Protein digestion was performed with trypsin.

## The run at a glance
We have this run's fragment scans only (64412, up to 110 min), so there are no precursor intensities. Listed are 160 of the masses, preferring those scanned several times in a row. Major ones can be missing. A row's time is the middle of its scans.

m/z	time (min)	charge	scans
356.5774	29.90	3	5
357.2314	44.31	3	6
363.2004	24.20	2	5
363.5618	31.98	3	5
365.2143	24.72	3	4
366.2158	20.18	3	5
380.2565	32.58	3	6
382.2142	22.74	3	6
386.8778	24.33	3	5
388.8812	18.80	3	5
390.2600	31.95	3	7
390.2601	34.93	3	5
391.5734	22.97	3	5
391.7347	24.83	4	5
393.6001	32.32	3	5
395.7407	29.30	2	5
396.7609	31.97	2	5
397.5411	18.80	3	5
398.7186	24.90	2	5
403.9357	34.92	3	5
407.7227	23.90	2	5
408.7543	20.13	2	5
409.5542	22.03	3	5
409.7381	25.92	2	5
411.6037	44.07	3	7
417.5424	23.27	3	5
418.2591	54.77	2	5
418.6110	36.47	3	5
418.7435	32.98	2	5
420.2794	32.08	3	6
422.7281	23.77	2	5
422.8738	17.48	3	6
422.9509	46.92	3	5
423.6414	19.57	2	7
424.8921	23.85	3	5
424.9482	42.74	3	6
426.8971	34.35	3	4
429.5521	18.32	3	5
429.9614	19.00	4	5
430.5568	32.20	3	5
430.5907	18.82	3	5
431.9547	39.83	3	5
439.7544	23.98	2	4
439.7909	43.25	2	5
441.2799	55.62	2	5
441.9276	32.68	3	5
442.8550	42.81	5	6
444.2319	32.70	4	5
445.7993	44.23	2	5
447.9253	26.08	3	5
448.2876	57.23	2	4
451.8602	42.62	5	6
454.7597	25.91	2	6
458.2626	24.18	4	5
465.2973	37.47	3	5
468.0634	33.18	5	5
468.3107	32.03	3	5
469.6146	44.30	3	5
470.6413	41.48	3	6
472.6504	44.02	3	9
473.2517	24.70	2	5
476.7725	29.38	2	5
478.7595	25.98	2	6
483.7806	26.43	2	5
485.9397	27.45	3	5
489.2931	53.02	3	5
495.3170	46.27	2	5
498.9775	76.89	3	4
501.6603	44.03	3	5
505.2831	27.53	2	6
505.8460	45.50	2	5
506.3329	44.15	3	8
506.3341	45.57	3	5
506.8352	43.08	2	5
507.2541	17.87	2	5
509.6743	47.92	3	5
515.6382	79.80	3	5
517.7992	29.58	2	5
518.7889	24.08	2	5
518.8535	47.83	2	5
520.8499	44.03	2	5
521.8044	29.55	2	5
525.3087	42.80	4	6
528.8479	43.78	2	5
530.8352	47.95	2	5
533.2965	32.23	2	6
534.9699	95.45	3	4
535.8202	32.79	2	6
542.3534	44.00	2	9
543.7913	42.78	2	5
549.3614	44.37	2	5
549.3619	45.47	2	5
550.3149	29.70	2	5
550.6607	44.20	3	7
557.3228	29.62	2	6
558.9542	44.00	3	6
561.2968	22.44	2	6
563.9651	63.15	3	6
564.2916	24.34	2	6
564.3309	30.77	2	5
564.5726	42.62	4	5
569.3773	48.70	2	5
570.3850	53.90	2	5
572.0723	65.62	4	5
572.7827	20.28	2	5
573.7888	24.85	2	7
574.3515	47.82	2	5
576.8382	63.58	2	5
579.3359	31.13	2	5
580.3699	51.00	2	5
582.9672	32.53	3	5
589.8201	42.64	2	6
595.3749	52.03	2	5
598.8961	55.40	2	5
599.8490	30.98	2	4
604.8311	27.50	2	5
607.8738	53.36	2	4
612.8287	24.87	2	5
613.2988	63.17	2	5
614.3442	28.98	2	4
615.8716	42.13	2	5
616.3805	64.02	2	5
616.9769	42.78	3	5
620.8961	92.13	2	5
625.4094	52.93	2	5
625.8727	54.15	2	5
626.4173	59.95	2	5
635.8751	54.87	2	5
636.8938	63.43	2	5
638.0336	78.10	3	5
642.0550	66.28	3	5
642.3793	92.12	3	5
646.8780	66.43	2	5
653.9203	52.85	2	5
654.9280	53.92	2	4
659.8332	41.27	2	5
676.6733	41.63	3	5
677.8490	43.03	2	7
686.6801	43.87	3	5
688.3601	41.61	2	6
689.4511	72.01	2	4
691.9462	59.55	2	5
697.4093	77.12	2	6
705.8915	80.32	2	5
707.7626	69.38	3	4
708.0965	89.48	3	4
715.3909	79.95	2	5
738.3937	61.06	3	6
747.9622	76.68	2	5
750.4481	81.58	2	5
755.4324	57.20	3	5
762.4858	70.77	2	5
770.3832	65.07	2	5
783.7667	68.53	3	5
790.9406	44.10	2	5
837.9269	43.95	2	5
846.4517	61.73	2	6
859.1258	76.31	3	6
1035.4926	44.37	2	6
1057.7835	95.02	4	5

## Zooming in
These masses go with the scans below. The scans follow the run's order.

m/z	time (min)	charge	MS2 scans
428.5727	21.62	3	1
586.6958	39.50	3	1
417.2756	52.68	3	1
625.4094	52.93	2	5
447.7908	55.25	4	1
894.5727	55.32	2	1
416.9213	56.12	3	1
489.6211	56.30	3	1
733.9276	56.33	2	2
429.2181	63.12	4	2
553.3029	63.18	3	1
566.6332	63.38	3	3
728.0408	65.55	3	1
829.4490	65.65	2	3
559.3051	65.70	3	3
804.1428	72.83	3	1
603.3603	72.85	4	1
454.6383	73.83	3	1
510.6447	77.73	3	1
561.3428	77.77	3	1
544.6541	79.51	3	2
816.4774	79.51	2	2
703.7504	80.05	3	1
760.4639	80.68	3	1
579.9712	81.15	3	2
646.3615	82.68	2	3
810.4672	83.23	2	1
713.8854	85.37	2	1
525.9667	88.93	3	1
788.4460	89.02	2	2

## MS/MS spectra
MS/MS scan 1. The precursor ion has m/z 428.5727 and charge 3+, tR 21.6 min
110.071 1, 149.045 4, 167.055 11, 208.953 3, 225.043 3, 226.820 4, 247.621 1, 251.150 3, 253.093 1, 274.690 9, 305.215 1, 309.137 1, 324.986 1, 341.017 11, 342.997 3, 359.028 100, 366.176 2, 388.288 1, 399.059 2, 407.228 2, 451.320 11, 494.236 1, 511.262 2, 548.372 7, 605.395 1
Fragment annotation:
110.071  imm(H)
247.621  b4++
251.150  b2
274.690  y2++
305.215  cleaved tag
366.176  b3
451.320  y1
494.236  b4
548.372  y2
605.395  y3
Putative peptide: IHDQQGGPK[+304.2071]
Probability: 99%
Other candidates: none close

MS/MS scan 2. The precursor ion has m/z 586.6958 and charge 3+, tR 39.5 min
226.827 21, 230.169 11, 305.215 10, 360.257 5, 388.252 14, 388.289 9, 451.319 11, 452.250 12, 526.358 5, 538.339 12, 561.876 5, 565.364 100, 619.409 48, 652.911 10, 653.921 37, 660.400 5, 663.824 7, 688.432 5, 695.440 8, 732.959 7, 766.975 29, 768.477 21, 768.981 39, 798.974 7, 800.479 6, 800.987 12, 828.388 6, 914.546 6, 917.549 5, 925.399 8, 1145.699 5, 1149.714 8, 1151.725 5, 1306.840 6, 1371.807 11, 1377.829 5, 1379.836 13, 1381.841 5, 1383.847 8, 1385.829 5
Fragment annotation:
305.215  cleaved tag
451.319  y1
452.250  b1
526.358  y4++
561.876  y5++
565.364  prec-CH4SO+++
619.409  y3
653.921  y7++
688.432  int PSAK[+304.2071]
1306.840  y7
Putative peptide: [+304.2071]-M[+15.9949]PSAK[+304.2071]PAK[+304.2071]
Probability: 99%
Other candidates: none close

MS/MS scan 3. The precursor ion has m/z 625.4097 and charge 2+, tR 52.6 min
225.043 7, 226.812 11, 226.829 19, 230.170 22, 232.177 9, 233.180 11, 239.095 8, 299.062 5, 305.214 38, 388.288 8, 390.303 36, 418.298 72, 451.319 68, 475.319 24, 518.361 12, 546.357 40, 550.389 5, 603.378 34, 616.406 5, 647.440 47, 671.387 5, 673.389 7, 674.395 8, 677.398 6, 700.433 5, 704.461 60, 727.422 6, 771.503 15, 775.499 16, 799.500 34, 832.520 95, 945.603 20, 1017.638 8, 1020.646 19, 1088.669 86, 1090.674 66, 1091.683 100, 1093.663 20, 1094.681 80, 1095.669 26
Fragment annotation:
305.214  cleaved tag
390.303  a1
418.298  b1
451.319  y1
475.319  b2
518.361  a3
546.357  b3
550.389  y2
603.378  b4
616.406  prec-H2O++
647.440  y3
700.433  b5
704.461  y4
771.503  a6
775.499  y5
799.500  b6
832.520  y6
Putative peptide: [+304.2071]-IGAGPVK[+304.2071]
Probability: 99%
Other candidates: none close

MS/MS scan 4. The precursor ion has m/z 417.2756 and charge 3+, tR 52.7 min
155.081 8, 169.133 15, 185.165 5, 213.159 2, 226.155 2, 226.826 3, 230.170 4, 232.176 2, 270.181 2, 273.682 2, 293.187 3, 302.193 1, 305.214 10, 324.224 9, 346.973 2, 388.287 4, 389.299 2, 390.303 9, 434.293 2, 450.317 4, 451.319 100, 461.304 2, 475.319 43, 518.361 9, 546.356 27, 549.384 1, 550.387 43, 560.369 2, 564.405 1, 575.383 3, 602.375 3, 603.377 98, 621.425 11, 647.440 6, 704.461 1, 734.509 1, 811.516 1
The same neutral mass as scan 3, in a different charge state and at about the same time. Recurring here: that scan's b2, b3, b4, y1, y2, y3 and y4.
Fragment annotation:
155.081  int GP
305.214  cleaved tag
324.224  y3++
390.303  a1
434.293  y1-NH3
451.319  y1
475.319  b2
518.361  a3
546.356  b3
550.387  y2
575.383  a4
603.377  b4
647.440  y3
704.461  y4
Putative peptide: [+304.2071]-IGAGPVK[+304.2071]
Probability: 99%
Other candidates: none close

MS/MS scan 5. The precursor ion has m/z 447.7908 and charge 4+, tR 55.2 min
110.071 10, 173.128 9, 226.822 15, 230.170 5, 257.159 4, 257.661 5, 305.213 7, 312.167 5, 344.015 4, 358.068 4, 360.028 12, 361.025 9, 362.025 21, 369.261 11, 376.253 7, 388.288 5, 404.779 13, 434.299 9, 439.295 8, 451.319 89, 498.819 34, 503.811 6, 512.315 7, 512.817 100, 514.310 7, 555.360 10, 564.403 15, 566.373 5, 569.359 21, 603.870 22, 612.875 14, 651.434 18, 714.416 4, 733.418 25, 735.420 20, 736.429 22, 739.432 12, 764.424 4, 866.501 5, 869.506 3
Fragment annotation:
305.213  cleaved tag
369.261  b1++
404.779  b2++
439.295  b3-H2O++
451.319  y1
503.811  b4-H2O++
512.817  b4++
564.403  y2
569.359  b5++
603.870  b6-H2O++
612.875  b6++
651.434  y3
Putative peptide: [+304.2071]-K[+304.2071]ASEISIK[+304.2071]
Probability: 99%
Other candidates: none close

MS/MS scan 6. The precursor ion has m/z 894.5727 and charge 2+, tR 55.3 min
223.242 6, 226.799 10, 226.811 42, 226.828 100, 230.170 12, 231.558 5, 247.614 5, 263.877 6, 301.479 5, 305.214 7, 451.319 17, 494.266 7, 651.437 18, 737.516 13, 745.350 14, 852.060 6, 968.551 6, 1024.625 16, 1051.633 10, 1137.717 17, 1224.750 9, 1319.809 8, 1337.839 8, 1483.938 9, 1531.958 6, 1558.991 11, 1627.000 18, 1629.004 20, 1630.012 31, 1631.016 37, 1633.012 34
Fragment annotation:
305.214  cleaved tag
451.319  y1
651.437  y3
737.516  b1
1024.625  b4
1051.633  y7
1137.717  b5
1224.750  b6
1319.809  b7-H2O
1337.839  b7
Putative peptide: [+304.2071]-K[+304.2071]ASEISIK[+304.2071]
Probability: 98%
Other candidates: none close

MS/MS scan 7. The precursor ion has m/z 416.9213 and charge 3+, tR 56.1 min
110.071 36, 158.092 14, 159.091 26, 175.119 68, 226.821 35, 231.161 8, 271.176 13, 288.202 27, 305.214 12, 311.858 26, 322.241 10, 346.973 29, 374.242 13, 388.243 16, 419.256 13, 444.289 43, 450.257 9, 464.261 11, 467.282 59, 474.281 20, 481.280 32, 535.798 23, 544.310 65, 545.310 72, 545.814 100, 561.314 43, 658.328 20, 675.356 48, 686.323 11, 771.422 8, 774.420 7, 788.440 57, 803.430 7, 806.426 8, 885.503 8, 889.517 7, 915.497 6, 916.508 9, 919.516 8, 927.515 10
Fragment annotation:
158.092  y1-NH3
159.091  imm(W)
175.119  y1
231.161  b1++
271.176  y2-NH3
288.202  y2
305.214  cleaved tag
388.243  b4++
474.281  y3
481.280  b5++
561.314  y4
658.328  y5-NH3
675.356  y5
788.440  y6
Putative peptide: [+304.2071]-RLNSWLR
Probability: 99%
Other candidates: none close

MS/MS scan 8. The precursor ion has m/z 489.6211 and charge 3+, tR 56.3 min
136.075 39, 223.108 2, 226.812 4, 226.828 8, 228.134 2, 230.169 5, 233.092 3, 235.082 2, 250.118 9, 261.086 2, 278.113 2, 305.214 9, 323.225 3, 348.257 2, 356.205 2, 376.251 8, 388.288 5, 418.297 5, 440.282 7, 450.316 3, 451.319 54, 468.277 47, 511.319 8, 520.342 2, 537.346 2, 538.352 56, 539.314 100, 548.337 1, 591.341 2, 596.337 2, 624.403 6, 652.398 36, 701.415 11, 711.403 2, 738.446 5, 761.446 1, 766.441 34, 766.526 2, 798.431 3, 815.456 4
Fragment annotation:
136.075  imm(Y)
228.134  int IN
250.118  int NY-CO
278.113  int NY
305.214  cleaved tag
440.282  a1
451.319  y1
468.277  b1
511.319  a2
520.342  y2-H2O
538.352  y2
539.314  b2
624.403  a3
652.398  b3
701.415  y3
738.446  a4
766.441  b4
798.431  y4-NH3
815.456  y4
Putative peptide: [+304.2071]-YAINYSK[+304.2071]
Probability: 99%
Other candidates: none close

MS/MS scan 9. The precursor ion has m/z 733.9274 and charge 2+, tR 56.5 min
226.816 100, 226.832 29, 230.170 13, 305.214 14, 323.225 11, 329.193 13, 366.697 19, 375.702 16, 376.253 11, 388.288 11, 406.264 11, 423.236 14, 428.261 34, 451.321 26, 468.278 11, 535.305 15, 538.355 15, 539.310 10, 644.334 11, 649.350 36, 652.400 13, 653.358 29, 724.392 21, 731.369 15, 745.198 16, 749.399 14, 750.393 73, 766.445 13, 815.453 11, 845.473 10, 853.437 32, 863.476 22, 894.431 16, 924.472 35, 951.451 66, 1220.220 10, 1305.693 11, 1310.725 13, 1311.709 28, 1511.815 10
Same neutral mass as scan 8, in a different charge state and at about the same time. Recurring here: that scan's b1, b2, b3, b4, y1, y2 and y4.
Fragment annotation:
305.214  cleaved tag
451.321  y1
468.278  b1
538.355  y2
539.310  b2
652.400  b3
766.445  b4
815.453  y4
Putative peptide: [+304.2071]-YAINYSK[+304.2071]
Probability: 90%
Other candidates: none close
Likely co-fragmented peptide: [+304.2071]-TENTIETGVGYSTDVGPR, 3+, precursor 734.04. Ions: y3 329.193, y4 428.261, b2 535.305, y6 644.334, b3 649.350, y7 731.369, b4 750.393, b5 863.476, y8 894.431, y9 951.451

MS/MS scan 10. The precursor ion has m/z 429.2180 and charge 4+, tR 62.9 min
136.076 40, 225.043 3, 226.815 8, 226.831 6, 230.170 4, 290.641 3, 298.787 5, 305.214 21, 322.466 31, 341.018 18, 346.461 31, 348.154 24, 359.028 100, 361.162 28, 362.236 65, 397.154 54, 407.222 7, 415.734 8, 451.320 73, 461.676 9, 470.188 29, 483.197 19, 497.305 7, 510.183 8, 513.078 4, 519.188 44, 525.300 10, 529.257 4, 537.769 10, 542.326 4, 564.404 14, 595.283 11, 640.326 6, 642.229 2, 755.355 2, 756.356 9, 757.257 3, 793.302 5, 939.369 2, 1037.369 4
Fragment annotation:
136.076  imm(Y)
305.214  cleaved tag
362.236  b1
451.320  y1
497.305  a2
513.078  int DD[+37.9469]ED
525.300  b2
529.257  y6-NH3++
537.769  y6++
564.404  y2
595.283  y7++
640.326  b3
793.302  b4
1037.369  b6
Putative peptide: [+304.2071]-GYDDEDILK[+304.2071] plus a calcium ion in place of two protons (+37.947 Da), site not determined
Probability: 90%
Other candidates: none close

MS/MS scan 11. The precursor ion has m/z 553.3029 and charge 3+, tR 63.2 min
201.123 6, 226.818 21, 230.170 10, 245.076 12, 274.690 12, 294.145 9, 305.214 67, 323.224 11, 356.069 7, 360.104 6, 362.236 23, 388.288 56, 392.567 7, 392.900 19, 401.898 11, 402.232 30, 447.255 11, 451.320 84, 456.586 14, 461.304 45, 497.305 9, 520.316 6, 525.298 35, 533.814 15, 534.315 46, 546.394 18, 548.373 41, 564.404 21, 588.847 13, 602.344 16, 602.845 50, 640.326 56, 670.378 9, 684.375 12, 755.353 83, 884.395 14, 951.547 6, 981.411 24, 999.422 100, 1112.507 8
Fragment annotation: nothing assigned
Putative peptide: no confident match

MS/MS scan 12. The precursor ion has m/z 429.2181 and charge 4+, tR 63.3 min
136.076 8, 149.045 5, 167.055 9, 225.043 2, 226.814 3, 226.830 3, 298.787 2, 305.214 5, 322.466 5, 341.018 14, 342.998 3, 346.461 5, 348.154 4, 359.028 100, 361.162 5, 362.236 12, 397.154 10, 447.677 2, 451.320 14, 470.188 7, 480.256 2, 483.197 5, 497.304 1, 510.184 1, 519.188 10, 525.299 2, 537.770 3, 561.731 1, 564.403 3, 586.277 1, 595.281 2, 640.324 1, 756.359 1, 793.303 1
Same precursor as scan 10 and at about the same time. Shared peaks include scan 10's b1, b2, b3, b4, y1, y2, y6++ and y7++.
Fragment annotation:
136.076  imm(Y)
305.214  cleaved tag
362.236  b1
451.320  y1
497.304  a2
525.299  b2
537.770  y6++
564.403  y2
586.277  y7-H2O++
595.281  y7++
640.324  b3
793.303  b4
Putative peptide: [+304.2071]-GYDDEDILK[+304.2071] and a calcium ion in place of two protons (+37.947 Da), position not fixed by the fragments
Probability: 90%
Other candidates: none close

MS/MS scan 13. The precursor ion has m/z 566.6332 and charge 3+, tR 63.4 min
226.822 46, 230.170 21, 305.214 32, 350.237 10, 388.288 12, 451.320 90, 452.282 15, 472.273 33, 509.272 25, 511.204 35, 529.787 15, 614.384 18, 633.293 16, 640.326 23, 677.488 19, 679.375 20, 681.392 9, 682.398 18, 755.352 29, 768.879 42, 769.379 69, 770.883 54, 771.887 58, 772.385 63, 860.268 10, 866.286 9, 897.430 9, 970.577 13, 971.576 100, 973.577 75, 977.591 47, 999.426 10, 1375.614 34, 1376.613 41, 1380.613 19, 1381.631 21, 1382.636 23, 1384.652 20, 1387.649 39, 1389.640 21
Against scan 10, this peptide measures about 15.97 Da lighter. The peaks in common include that scan's b3 and y1. Shifted by that mass, divided by the ion's charge: scan 10's y6++ to 529.787.
Fragment annotation:
305.214  cleaved tag
451.320  y1
472.273  y5++
529.787  y6++
640.326  b3
677.488  y3
755.352  b4
Putative peptide: [+304.2071]-GYDDEDILK[+304.2071] with a sodium ion in place of a proton (+21.982 Da); the site is not settled
Probability: 90%
Other candidates: none close

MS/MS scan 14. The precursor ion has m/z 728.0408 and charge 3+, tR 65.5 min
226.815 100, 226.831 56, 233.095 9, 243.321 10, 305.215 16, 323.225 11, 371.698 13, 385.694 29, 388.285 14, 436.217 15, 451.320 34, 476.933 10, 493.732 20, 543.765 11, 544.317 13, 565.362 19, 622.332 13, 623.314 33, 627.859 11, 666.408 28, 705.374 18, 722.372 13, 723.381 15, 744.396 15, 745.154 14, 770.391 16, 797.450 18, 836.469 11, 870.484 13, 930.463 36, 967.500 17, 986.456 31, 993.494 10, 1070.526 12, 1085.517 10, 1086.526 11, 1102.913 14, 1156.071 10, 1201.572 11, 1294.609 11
Fragment annotation:
305.215  cleaved tag
451.320  y1
565.362  y2
623.314  b3
666.408  y3
722.372  prec-NH3+++
797.450  y4
986.456  b6
1085.517  b7
1086.526  b7 isotope
Putative peptide: [+304.2071]-GM[+15.9949]NFTDVATQMTNK[+304.2071]
Probability: 99%
Other candidates: none close

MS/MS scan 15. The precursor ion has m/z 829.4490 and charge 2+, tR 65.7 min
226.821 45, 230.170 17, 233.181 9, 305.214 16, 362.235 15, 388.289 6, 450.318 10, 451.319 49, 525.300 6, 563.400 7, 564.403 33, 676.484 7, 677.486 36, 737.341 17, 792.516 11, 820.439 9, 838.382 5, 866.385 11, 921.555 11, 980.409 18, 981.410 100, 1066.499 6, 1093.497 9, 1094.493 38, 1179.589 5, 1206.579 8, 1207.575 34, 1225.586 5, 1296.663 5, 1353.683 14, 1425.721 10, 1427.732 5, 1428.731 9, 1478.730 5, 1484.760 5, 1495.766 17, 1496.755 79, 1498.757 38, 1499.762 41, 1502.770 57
Fragment annotation:
305.214  cleaved tag
362.235  b1
451.319  y1
525.300  b2
564.403  y2
677.486  y3
737.341  b4
792.516  y4
820.439  prec-H2O++
866.385  b5
921.555  y5
981.410  b6
1066.499  a7
1094.493  b7
1179.589  a8
1207.575  b8
1296.663  y8
Putative peptide: [+304.2071]-GYD[-18.0106]DEDILK[+304.2071]
Probability: 45%
Other candidates: [+304.2071]-GYDD[-18.0106]EDILK[+304.2071] [45%]

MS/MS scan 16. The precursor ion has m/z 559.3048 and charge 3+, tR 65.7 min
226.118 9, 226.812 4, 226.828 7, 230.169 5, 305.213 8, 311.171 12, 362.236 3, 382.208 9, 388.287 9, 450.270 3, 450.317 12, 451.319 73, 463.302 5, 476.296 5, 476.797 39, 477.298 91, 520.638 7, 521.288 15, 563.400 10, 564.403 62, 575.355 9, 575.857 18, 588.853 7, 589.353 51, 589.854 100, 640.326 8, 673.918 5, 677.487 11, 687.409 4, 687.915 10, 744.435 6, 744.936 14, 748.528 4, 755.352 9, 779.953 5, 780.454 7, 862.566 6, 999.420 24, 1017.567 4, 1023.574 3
Compared with scan 13, the neutral mass is about 21.99 Da lighter. The peaks in common include scan 13's b3, b4, y1 and y3.
Fragment annotation:
305.213  cleaved tag
362.236  b1
451.319  y1
564.403  y2
640.326  b3
677.487  y3
755.352  b4
999.420  b6
Putative peptide: [+304.2071]-GYDDEDILK[+304.2071]
Probability: 99%
Other candidates: none close

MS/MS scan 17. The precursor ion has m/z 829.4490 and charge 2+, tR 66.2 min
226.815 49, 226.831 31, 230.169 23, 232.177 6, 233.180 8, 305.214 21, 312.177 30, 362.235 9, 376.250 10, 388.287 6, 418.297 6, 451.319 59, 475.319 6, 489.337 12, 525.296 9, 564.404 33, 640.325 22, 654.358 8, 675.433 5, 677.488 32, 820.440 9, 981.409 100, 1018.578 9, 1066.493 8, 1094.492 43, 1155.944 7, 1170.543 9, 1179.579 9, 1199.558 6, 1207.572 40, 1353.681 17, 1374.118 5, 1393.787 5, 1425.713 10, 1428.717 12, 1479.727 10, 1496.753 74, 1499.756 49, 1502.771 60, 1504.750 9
Fragment annotation:
305.214  cleaved tag
362.235  b1
451.319  y1
525.296  b2
564.404  y2
640.325  b3
677.488  y3
820.440  prec-H2O++
981.409  b6
1018.578  y6
1066.493  a7
1094.492  b7
1179.579  a8
1207.572  b8
Putative peptide: [+304.2071]-GYDD[-18.0106]EDILK[+304.2071]
Probability: 40%
Other candidates: [+304.2071]-GYDDED[-18.0106]ILK[+304.2071] [30%]; [+304.2071]-GYDDE[-18.0106]DILK[+304.2071] [15%]

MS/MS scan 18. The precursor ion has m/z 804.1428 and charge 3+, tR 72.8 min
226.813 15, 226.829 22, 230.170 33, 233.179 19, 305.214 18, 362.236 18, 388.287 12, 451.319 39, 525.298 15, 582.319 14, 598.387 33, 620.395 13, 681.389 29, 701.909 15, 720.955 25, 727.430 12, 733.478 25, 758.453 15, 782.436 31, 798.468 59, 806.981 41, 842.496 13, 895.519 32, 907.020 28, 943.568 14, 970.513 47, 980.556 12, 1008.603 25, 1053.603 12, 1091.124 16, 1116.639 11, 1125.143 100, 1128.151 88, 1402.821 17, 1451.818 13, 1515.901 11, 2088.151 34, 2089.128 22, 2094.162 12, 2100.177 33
Fragment annotation:
305.214  cleaved tag
362.236  b1
451.319  y1
525.298  b2
582.319  b3
598.387  y2
681.389  b4
701.909  y7++
720.955  b8++
727.430  y3
758.453  y8++
782.436  b5
798.468  y4
806.981  b10++
842.496  b11++
895.519  b6
907.020  b12++
943.568  y12++
970.513  y6
980.556  b13++
1008.603  b7
1402.821  y7
1515.901  y8
Putative peptide: [+304.2071]-GYGVTIIK[+304.2071]GDAEFK[+304.2071]
Probability: 99%
Other candidates: none close

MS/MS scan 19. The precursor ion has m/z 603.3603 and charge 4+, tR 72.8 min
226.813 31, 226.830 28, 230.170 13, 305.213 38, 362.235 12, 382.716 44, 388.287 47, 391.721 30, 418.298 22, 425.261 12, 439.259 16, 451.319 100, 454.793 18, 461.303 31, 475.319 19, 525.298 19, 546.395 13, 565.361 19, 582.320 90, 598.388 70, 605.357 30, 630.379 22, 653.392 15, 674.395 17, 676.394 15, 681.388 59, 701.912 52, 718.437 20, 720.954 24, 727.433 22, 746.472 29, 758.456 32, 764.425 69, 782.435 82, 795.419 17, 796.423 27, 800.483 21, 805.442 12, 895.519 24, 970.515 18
The same neutral mass as scan 18, in a different charge state and at about the same time. Shared peaks include that scan's b6, b8++, y1, y2, y3, y6, y7++ and y8++.
Fragment annotation:
305.213  cleaved tag
362.235  b1
451.319  y1
525.298  b2
546.395  int IK[+304.2071]
582.320  b3
598.388  y2
605.357  int K[+304.2071]GD
653.392  a4
676.394  int K[+304.2071]GDA
681.388  b4
701.912  y7++
718.437  int IK[+304.2071]GD
720.954  b8++
727.433  y3
758.456  y8++
764.425  b5-H2O
782.435  b5
895.519  b6
970.515  y6
Putative peptide: [+304.2071]-GYGVTIIK[+304.2071]GDAEFK[+304.2071]
Probability: 99%
Other candidates: none close

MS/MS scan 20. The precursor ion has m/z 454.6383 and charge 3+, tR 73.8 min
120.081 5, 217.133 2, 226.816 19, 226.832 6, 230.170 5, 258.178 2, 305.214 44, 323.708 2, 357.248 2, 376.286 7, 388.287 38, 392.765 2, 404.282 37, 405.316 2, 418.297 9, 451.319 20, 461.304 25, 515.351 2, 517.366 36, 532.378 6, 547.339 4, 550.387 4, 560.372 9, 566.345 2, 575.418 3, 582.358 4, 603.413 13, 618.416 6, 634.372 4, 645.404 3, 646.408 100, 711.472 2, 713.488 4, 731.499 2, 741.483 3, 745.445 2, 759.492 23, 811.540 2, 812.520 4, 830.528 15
Fragment annotation:
305.214  cleaved tag
418.297  b1
451.319  y1
515.351  b2
532.378  y2-H2O
550.387  y2
812.520  b5
830.528  y5-NH3
Putative peptide: [+304.2071]-LPSIPVK[+304.2071]
Probability: 25%
Other candidates: [+304.2071]-LPSLPVK[+304.2071] [25%]

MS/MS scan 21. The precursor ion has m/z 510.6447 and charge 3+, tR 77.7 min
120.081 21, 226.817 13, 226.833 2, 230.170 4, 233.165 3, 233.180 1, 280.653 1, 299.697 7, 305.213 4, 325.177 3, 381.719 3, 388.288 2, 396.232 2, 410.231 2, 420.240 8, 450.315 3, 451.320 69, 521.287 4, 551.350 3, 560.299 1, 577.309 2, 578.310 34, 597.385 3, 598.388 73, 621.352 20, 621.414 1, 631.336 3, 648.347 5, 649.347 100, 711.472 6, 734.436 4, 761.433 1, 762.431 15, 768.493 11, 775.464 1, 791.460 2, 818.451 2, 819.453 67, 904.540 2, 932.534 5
Fragment annotation:
120.081  imm(F)
299.697  y2++
305.213  cleaved tag
420.240  b1
451.320  y1
521.287  b2
560.299  b3-H2O
578.310  b3
598.388  y2
621.352  a4
631.336  b4-H2O
649.347  b4
711.472  y3
734.436  a5
762.431  b5
768.493  y4
791.460  a6
819.453  b6
904.540  a7
932.534  b7
Putative peptide: [+304.2071]-DTGALGLFK[+304.2071]
Probability: 99%
Other candidates: none close

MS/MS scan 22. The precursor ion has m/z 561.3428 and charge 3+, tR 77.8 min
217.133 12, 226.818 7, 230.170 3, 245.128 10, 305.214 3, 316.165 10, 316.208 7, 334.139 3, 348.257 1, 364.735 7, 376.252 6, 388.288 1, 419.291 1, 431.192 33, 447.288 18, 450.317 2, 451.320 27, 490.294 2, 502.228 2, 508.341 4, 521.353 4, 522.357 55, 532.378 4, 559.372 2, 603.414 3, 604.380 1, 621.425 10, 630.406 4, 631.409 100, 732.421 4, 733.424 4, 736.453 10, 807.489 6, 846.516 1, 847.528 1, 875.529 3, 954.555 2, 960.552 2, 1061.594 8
Fragment annotation:
217.133  int PF-CO
245.128  int PF
305.214  cleaved tag
316.165  int APF
334.139  int FAD
348.257  a1
376.252  b1
419.291  a2
431.192  int PFAD
447.288  b2
451.320  y1
522.357  y2
532.378  a3
603.414  y3-H2O
621.425  y3
631.409  b4
736.453  y4
807.489  y5
875.529  b6
954.555  y6
1061.594  b8
Putative peptide: [+304.2071]-AALAPFADVAK[+304.2071]
Probability: 99%
Other candidates: none close

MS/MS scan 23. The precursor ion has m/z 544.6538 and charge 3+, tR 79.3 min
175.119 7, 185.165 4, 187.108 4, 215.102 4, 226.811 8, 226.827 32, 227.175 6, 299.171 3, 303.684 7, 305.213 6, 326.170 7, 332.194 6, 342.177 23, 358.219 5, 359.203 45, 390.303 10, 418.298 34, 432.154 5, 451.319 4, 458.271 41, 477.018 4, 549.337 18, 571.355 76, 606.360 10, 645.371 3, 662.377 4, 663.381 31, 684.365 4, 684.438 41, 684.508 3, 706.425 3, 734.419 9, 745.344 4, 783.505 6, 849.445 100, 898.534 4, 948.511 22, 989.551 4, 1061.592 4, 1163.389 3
Fragment annotation:
175.119  y1
187.108  int DV-CO
215.102  int DV
227.175  int IL
305.213  cleaved tag
342.177  y3-NH3
359.203  y3
390.303  a1
418.298  b1
458.271  y4
549.337  b2
571.355  y5
606.360  b3
645.371  b4-H2O
663.381  b4
684.438  y6
706.425  a5
734.419  b5
783.505  y7
849.445  b6
898.534  y8
948.511  b7
1061.592  b8
Putative peptide: [+304.2071]-IMGGADVILVPSR
Probability: 99%
Other candidates: none close

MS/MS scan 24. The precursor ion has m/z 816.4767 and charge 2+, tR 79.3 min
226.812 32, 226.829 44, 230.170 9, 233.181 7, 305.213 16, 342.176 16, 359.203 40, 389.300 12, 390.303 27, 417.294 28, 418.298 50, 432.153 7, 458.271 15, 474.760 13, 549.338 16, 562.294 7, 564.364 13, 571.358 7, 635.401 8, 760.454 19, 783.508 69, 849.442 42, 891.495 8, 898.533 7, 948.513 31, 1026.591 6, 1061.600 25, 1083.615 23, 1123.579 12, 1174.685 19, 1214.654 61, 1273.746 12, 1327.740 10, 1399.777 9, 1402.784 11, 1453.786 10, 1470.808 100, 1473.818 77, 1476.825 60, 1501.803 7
The same neutral mass as scan 23, in a different charge state and at about the same time. Shared peaks include that scan's b6, b7, b8, y3, y4, y5, y7 and y8.
Fragment annotation:
305.213  cleaved tag
342.176  y3-NH3
359.203  y3
390.303  a1
418.298  b1
458.271  y4
549.338  b2
571.358  y5
783.508  y7
849.442  b6
898.533  y8
948.513  b7
1026.591  y10
1061.600  b8
1083.615  y11
1174.685  b9
1214.654  y12
1273.746  b10
Putative peptide: [+304.2071]-IMGGADVILVPSR
Probability: 99%
Other candidates: none close

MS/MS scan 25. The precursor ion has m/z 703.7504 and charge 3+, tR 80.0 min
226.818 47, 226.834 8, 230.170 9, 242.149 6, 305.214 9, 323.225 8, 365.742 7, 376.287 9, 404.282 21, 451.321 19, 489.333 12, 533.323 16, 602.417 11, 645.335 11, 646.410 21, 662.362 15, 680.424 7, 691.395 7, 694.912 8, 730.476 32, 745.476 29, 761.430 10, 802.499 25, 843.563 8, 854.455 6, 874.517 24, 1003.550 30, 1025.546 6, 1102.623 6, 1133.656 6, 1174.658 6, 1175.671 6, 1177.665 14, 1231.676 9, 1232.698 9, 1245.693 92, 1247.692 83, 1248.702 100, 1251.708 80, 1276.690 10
Fragment annotation:
305.214  cleaved tag
451.321  y1
489.333  b2
602.417  b3
680.424  y3
730.476  b4
843.563  b5
1025.546  y6
Putative peptide: [+304.2071]-ALLQLQITEDTQK[+304.2071]
Probability: 90%
Other candidates: none close
Likely co-fragmented peptide: [+304.2071]-VELVGPFSVR, 2+, precursor 703.92. Ions: b2 533.323, b3 646.410, y6 662.362, b4 745.476, y7 761.430, b5 802.499, y8 874.517, y9 1003.550, b8 1133.656

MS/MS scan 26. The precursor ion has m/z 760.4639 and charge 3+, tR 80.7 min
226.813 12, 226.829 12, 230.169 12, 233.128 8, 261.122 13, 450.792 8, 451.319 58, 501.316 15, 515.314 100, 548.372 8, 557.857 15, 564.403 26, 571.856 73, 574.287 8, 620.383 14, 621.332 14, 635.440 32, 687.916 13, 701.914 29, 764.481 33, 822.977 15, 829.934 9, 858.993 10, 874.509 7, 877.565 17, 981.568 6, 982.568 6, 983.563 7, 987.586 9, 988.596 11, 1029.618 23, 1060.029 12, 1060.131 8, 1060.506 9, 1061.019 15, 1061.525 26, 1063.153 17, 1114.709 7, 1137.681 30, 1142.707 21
Fragment annotation:
233.128  int PY-CO
261.122  int PY
450.792  b2++
451.319  y1
515.314  b3++
564.403  y2
571.856  b4++
574.287  int PYIEA
620.383  b5++
635.440  y3
701.914  b6++
764.481  y4
822.977  b8++
877.565  y5
1029.618  b3
1114.709  a4
1137.681  y7
1142.707  b4
Putative peptide: [+304.2071]-K[+304.2071]YEIPYIEAIK[+304.2071]
Probability: 99%
Other candidates: none close

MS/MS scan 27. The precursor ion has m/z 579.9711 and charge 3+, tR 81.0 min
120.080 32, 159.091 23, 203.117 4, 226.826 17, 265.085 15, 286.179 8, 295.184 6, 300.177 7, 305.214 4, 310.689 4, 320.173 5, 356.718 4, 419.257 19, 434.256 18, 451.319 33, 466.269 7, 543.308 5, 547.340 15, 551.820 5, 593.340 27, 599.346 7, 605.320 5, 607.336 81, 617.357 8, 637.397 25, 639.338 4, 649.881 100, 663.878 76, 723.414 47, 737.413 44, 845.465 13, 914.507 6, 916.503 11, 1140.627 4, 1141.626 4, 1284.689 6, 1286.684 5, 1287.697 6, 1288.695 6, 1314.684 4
Fragment annotation:
120.080  imm(F)
265.085  y2
305.214  cleaved tag
434.256  b1
466.269  b5++
543.308  b7++
547.340  b2
607.336  b8++
663.878  b9++
737.413  b10++
914.507  b5-NH3
Putative peptide: [+304.2071]-EIPMRPGQLFMD
Probability: 99%
Other candidates: none close

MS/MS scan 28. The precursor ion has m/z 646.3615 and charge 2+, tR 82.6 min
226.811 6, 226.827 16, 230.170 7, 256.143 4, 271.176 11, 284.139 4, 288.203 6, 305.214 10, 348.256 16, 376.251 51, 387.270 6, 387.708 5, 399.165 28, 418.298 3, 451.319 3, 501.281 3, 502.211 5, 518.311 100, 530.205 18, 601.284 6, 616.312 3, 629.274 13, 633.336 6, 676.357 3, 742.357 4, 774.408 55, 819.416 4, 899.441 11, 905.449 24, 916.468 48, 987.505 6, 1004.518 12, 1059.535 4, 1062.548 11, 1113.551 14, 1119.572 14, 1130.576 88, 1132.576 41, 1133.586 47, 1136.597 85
Fragment annotation:
256.143  int PW-CO
271.176  y2-NH3
284.139  int PW
288.203  y2
305.214  cleaved tag
348.256  a1
376.251  b1
387.270  y3
399.165  int PWD
501.281  y4-NH3
518.311  y4
530.205  int PWDM
616.312  y5-NH3
629.274  int PWDMV
633.336  y5
742.357  int PWDMVL
774.408  b4
819.416  y6
899.441  y7-NH3
905.449  b5
916.468  y7
1004.518  b6
Putative peptide: [+304.2071]-APWDMVLR
Probability: 99%
Other candidates: none close

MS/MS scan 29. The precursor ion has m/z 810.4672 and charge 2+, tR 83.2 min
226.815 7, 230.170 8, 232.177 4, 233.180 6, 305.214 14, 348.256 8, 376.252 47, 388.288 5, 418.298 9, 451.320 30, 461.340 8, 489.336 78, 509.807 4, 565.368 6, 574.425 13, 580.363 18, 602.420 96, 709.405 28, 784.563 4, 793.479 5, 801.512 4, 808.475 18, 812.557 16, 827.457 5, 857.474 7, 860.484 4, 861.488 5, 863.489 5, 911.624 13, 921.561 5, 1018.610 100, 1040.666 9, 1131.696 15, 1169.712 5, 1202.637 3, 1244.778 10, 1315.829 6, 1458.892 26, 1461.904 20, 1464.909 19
Fragment annotation:
305.214  cleaved tag
418.298  b1
451.320  y1
565.368  b2
793.479  b4
827.457  y4
1202.637  y7
Putative peptide: [+304.2071]-LFIDNFDK[+304.2071]
Probability: 90%
Other candidates: none close
Likely co-fragmented peptide: [+304.2071]-ALLPLVEEK[+304.2071], 2+, precursor 810.51. Ions: b2 489.336, y2 580.363, b3 602.420, y3 709.405, y4 808.475, b5 812.557, b6 911.624, y5 921.561, y6 1018.610, b7 1040.666, y7 1131.696, b8 1169.712, y8 1244.778

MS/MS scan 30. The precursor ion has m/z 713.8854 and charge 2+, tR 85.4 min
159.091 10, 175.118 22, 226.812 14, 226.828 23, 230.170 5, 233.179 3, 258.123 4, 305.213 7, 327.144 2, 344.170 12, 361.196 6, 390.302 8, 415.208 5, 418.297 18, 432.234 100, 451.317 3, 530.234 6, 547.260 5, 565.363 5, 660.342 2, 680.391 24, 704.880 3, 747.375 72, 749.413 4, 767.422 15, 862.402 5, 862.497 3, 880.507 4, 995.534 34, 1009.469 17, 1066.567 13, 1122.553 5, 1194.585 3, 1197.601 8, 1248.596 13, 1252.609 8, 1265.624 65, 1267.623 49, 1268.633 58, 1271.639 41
Fragment annotation:
159.091  imm(W)
175.118  y1
258.123  int AW
305.213  cleaved tag
344.170  y2-NH3
361.196  y2
390.302  a1
415.208  y3-NH3
418.297  b1
432.234  y3
530.234  y4-NH3
547.260  y4
565.363  b2
660.342  y5
680.391  b3
704.880  prec-H2O++
747.375  y6
749.413  b4-H2O
767.422  b4
862.402  y7
862.497  b5-H2O
880.507  b5
995.534  b6
1009.469  y8
1066.567  b7
Putative peptide: [+304.2071]-LFDSIDAWR
Probability: 99%
Other candidates: none close

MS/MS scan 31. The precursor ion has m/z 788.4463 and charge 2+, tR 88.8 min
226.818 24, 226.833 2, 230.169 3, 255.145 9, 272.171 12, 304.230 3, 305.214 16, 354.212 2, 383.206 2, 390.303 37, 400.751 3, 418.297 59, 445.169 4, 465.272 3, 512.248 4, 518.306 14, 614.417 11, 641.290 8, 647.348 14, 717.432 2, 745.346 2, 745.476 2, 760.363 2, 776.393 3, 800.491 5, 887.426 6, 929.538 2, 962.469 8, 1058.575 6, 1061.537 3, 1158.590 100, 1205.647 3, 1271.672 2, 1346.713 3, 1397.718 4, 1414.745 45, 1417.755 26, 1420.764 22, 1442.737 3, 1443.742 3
Fragment annotation:
255.145  y2-NH3
272.171  y2
305.214  cleaved tag
354.212  y3-NH3
383.206  int PVW
390.303  a1
418.297  b1
445.169  int WEE
512.248  int PVWE
518.306  y4
614.417  b3
641.290  int PVWEE
647.348  y5
776.393  y6
800.491  b4
929.538  b5
962.469  y7
1058.575  b6
1061.537  y8
1158.590  y9
1205.647  b7
Putative peptide: [+304.2071]-IPVWEEFVPR
Probability: 99%
Other candidates: none close

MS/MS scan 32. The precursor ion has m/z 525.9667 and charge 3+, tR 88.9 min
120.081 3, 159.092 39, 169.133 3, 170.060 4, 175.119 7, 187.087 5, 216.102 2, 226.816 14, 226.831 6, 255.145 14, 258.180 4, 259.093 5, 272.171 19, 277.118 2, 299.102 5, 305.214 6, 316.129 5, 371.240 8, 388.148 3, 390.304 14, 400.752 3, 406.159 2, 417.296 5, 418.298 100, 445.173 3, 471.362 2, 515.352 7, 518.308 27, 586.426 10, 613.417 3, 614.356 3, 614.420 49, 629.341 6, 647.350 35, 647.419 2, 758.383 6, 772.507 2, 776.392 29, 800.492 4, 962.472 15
Same neutral mass as scan 31, in a different charge state and at about the same time. The peaks in common include scan 31's b1, b3, b4, y2, y4, y5, y6 and y7.
Fragment annotation:
120.081  imm(F)
159.092  imm(W)
175.119  y1
255.145  y2-NH3
259.093  int EE
272.171  y2
277.118  int EF
305.214  cleaved tag
316.129  int WE
371.240  y3
388.148  int EEF-H2O
390.304  a1
406.159  int EEF
418.298  b1
445.173  int WEE
515.352  b2
518.308  y4
586.426  a3
614.420  b3
629.341  y5-H2O
647.350  y5
758.383  y6-H2O
772.507  a4
776.392  y6
800.492  b4
962.472  y7
Putative peptide: [+304.2071]-IPVWEEFVPR
Probability: 99%
Other candidates: none close

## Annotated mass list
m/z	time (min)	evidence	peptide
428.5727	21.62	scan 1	IHDQQGGPK[+304.2071]
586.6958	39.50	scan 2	[+304.2071]-M[+15.9949]PSAK[+304.2071]PAK[+304.2071]
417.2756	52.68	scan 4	[+304.2071]-IGAGPVK[+304.2071]
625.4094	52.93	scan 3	[+304.2071]-IGAGPVK[+304.2071]
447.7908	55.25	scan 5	[+304.2071]-K[+304.2071]ASEISIK[+304.2071]
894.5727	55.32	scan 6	[+304.2071]-K[+304.2071]ASEISIK[+304.2071]
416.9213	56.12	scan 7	[+304.2071]-RLNSWLR
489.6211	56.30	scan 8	[+304.2071]-YAINYSK[+304.2071]
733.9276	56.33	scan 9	[+304.2071]-YAINYSK[+304.2071]
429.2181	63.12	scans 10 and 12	[+304.2071]-GYDDEDILK[+304.2071] with a calcium ion in place of two protons (+37.947 Da) (unlocalised)
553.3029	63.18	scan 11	unassigned
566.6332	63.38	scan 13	[+304.2071]-GYDDEDILK[+304.2071] with a sodium ion in place of a proton (+21.982 Da) (unlocalised)
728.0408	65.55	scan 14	[+304.2071]-GM[+15.9949]NFTDVATQMTNK[+304.2071]
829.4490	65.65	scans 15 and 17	[+304.2071]-GYD[-18.0106]DEDILK[+304.2071] (site uncertain)
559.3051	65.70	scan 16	[+304.2071]-GYDDEDILK[+304.2071]
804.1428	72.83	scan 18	[+304.2071]-GYGVTIIK[+304.2071]GDAEFK[+304.2071]
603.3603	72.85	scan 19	[+304.2071]-GYGVTIIK[+304.2071]GDAEFK[+304.2071]
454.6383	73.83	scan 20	[+304.2071]-LPSIPVK[+304.2071] (only a guess)
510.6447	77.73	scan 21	[+304.2071]-DTGALGLFK[+304.2071]
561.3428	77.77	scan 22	[+304.2071]-AALAPFADVAK[+304.2071]
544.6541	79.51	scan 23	[+304.2071]-IMGGADVILVPSR
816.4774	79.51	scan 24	[+304.2071]-IMGGADVILVPSR
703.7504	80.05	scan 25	[+304.2071]-ALLQLQITEDTQK[+304.2071]
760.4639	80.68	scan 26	[+304.2071]-K[+304.2071]YEIPYIEAIK[+304.2071]
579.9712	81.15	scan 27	[+304.2071]-EIPMRPGQLFMD
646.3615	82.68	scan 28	[+304.2071]-APWDMVLR
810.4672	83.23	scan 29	[+304.2071]-LFIDNFDK[+304.2071]
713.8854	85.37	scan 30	[+304.2071]-LFDSIDAWR
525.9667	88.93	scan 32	[+304.2071]-IPVWEEFVPR
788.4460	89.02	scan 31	[+304.2071]-IPVWEEFVPR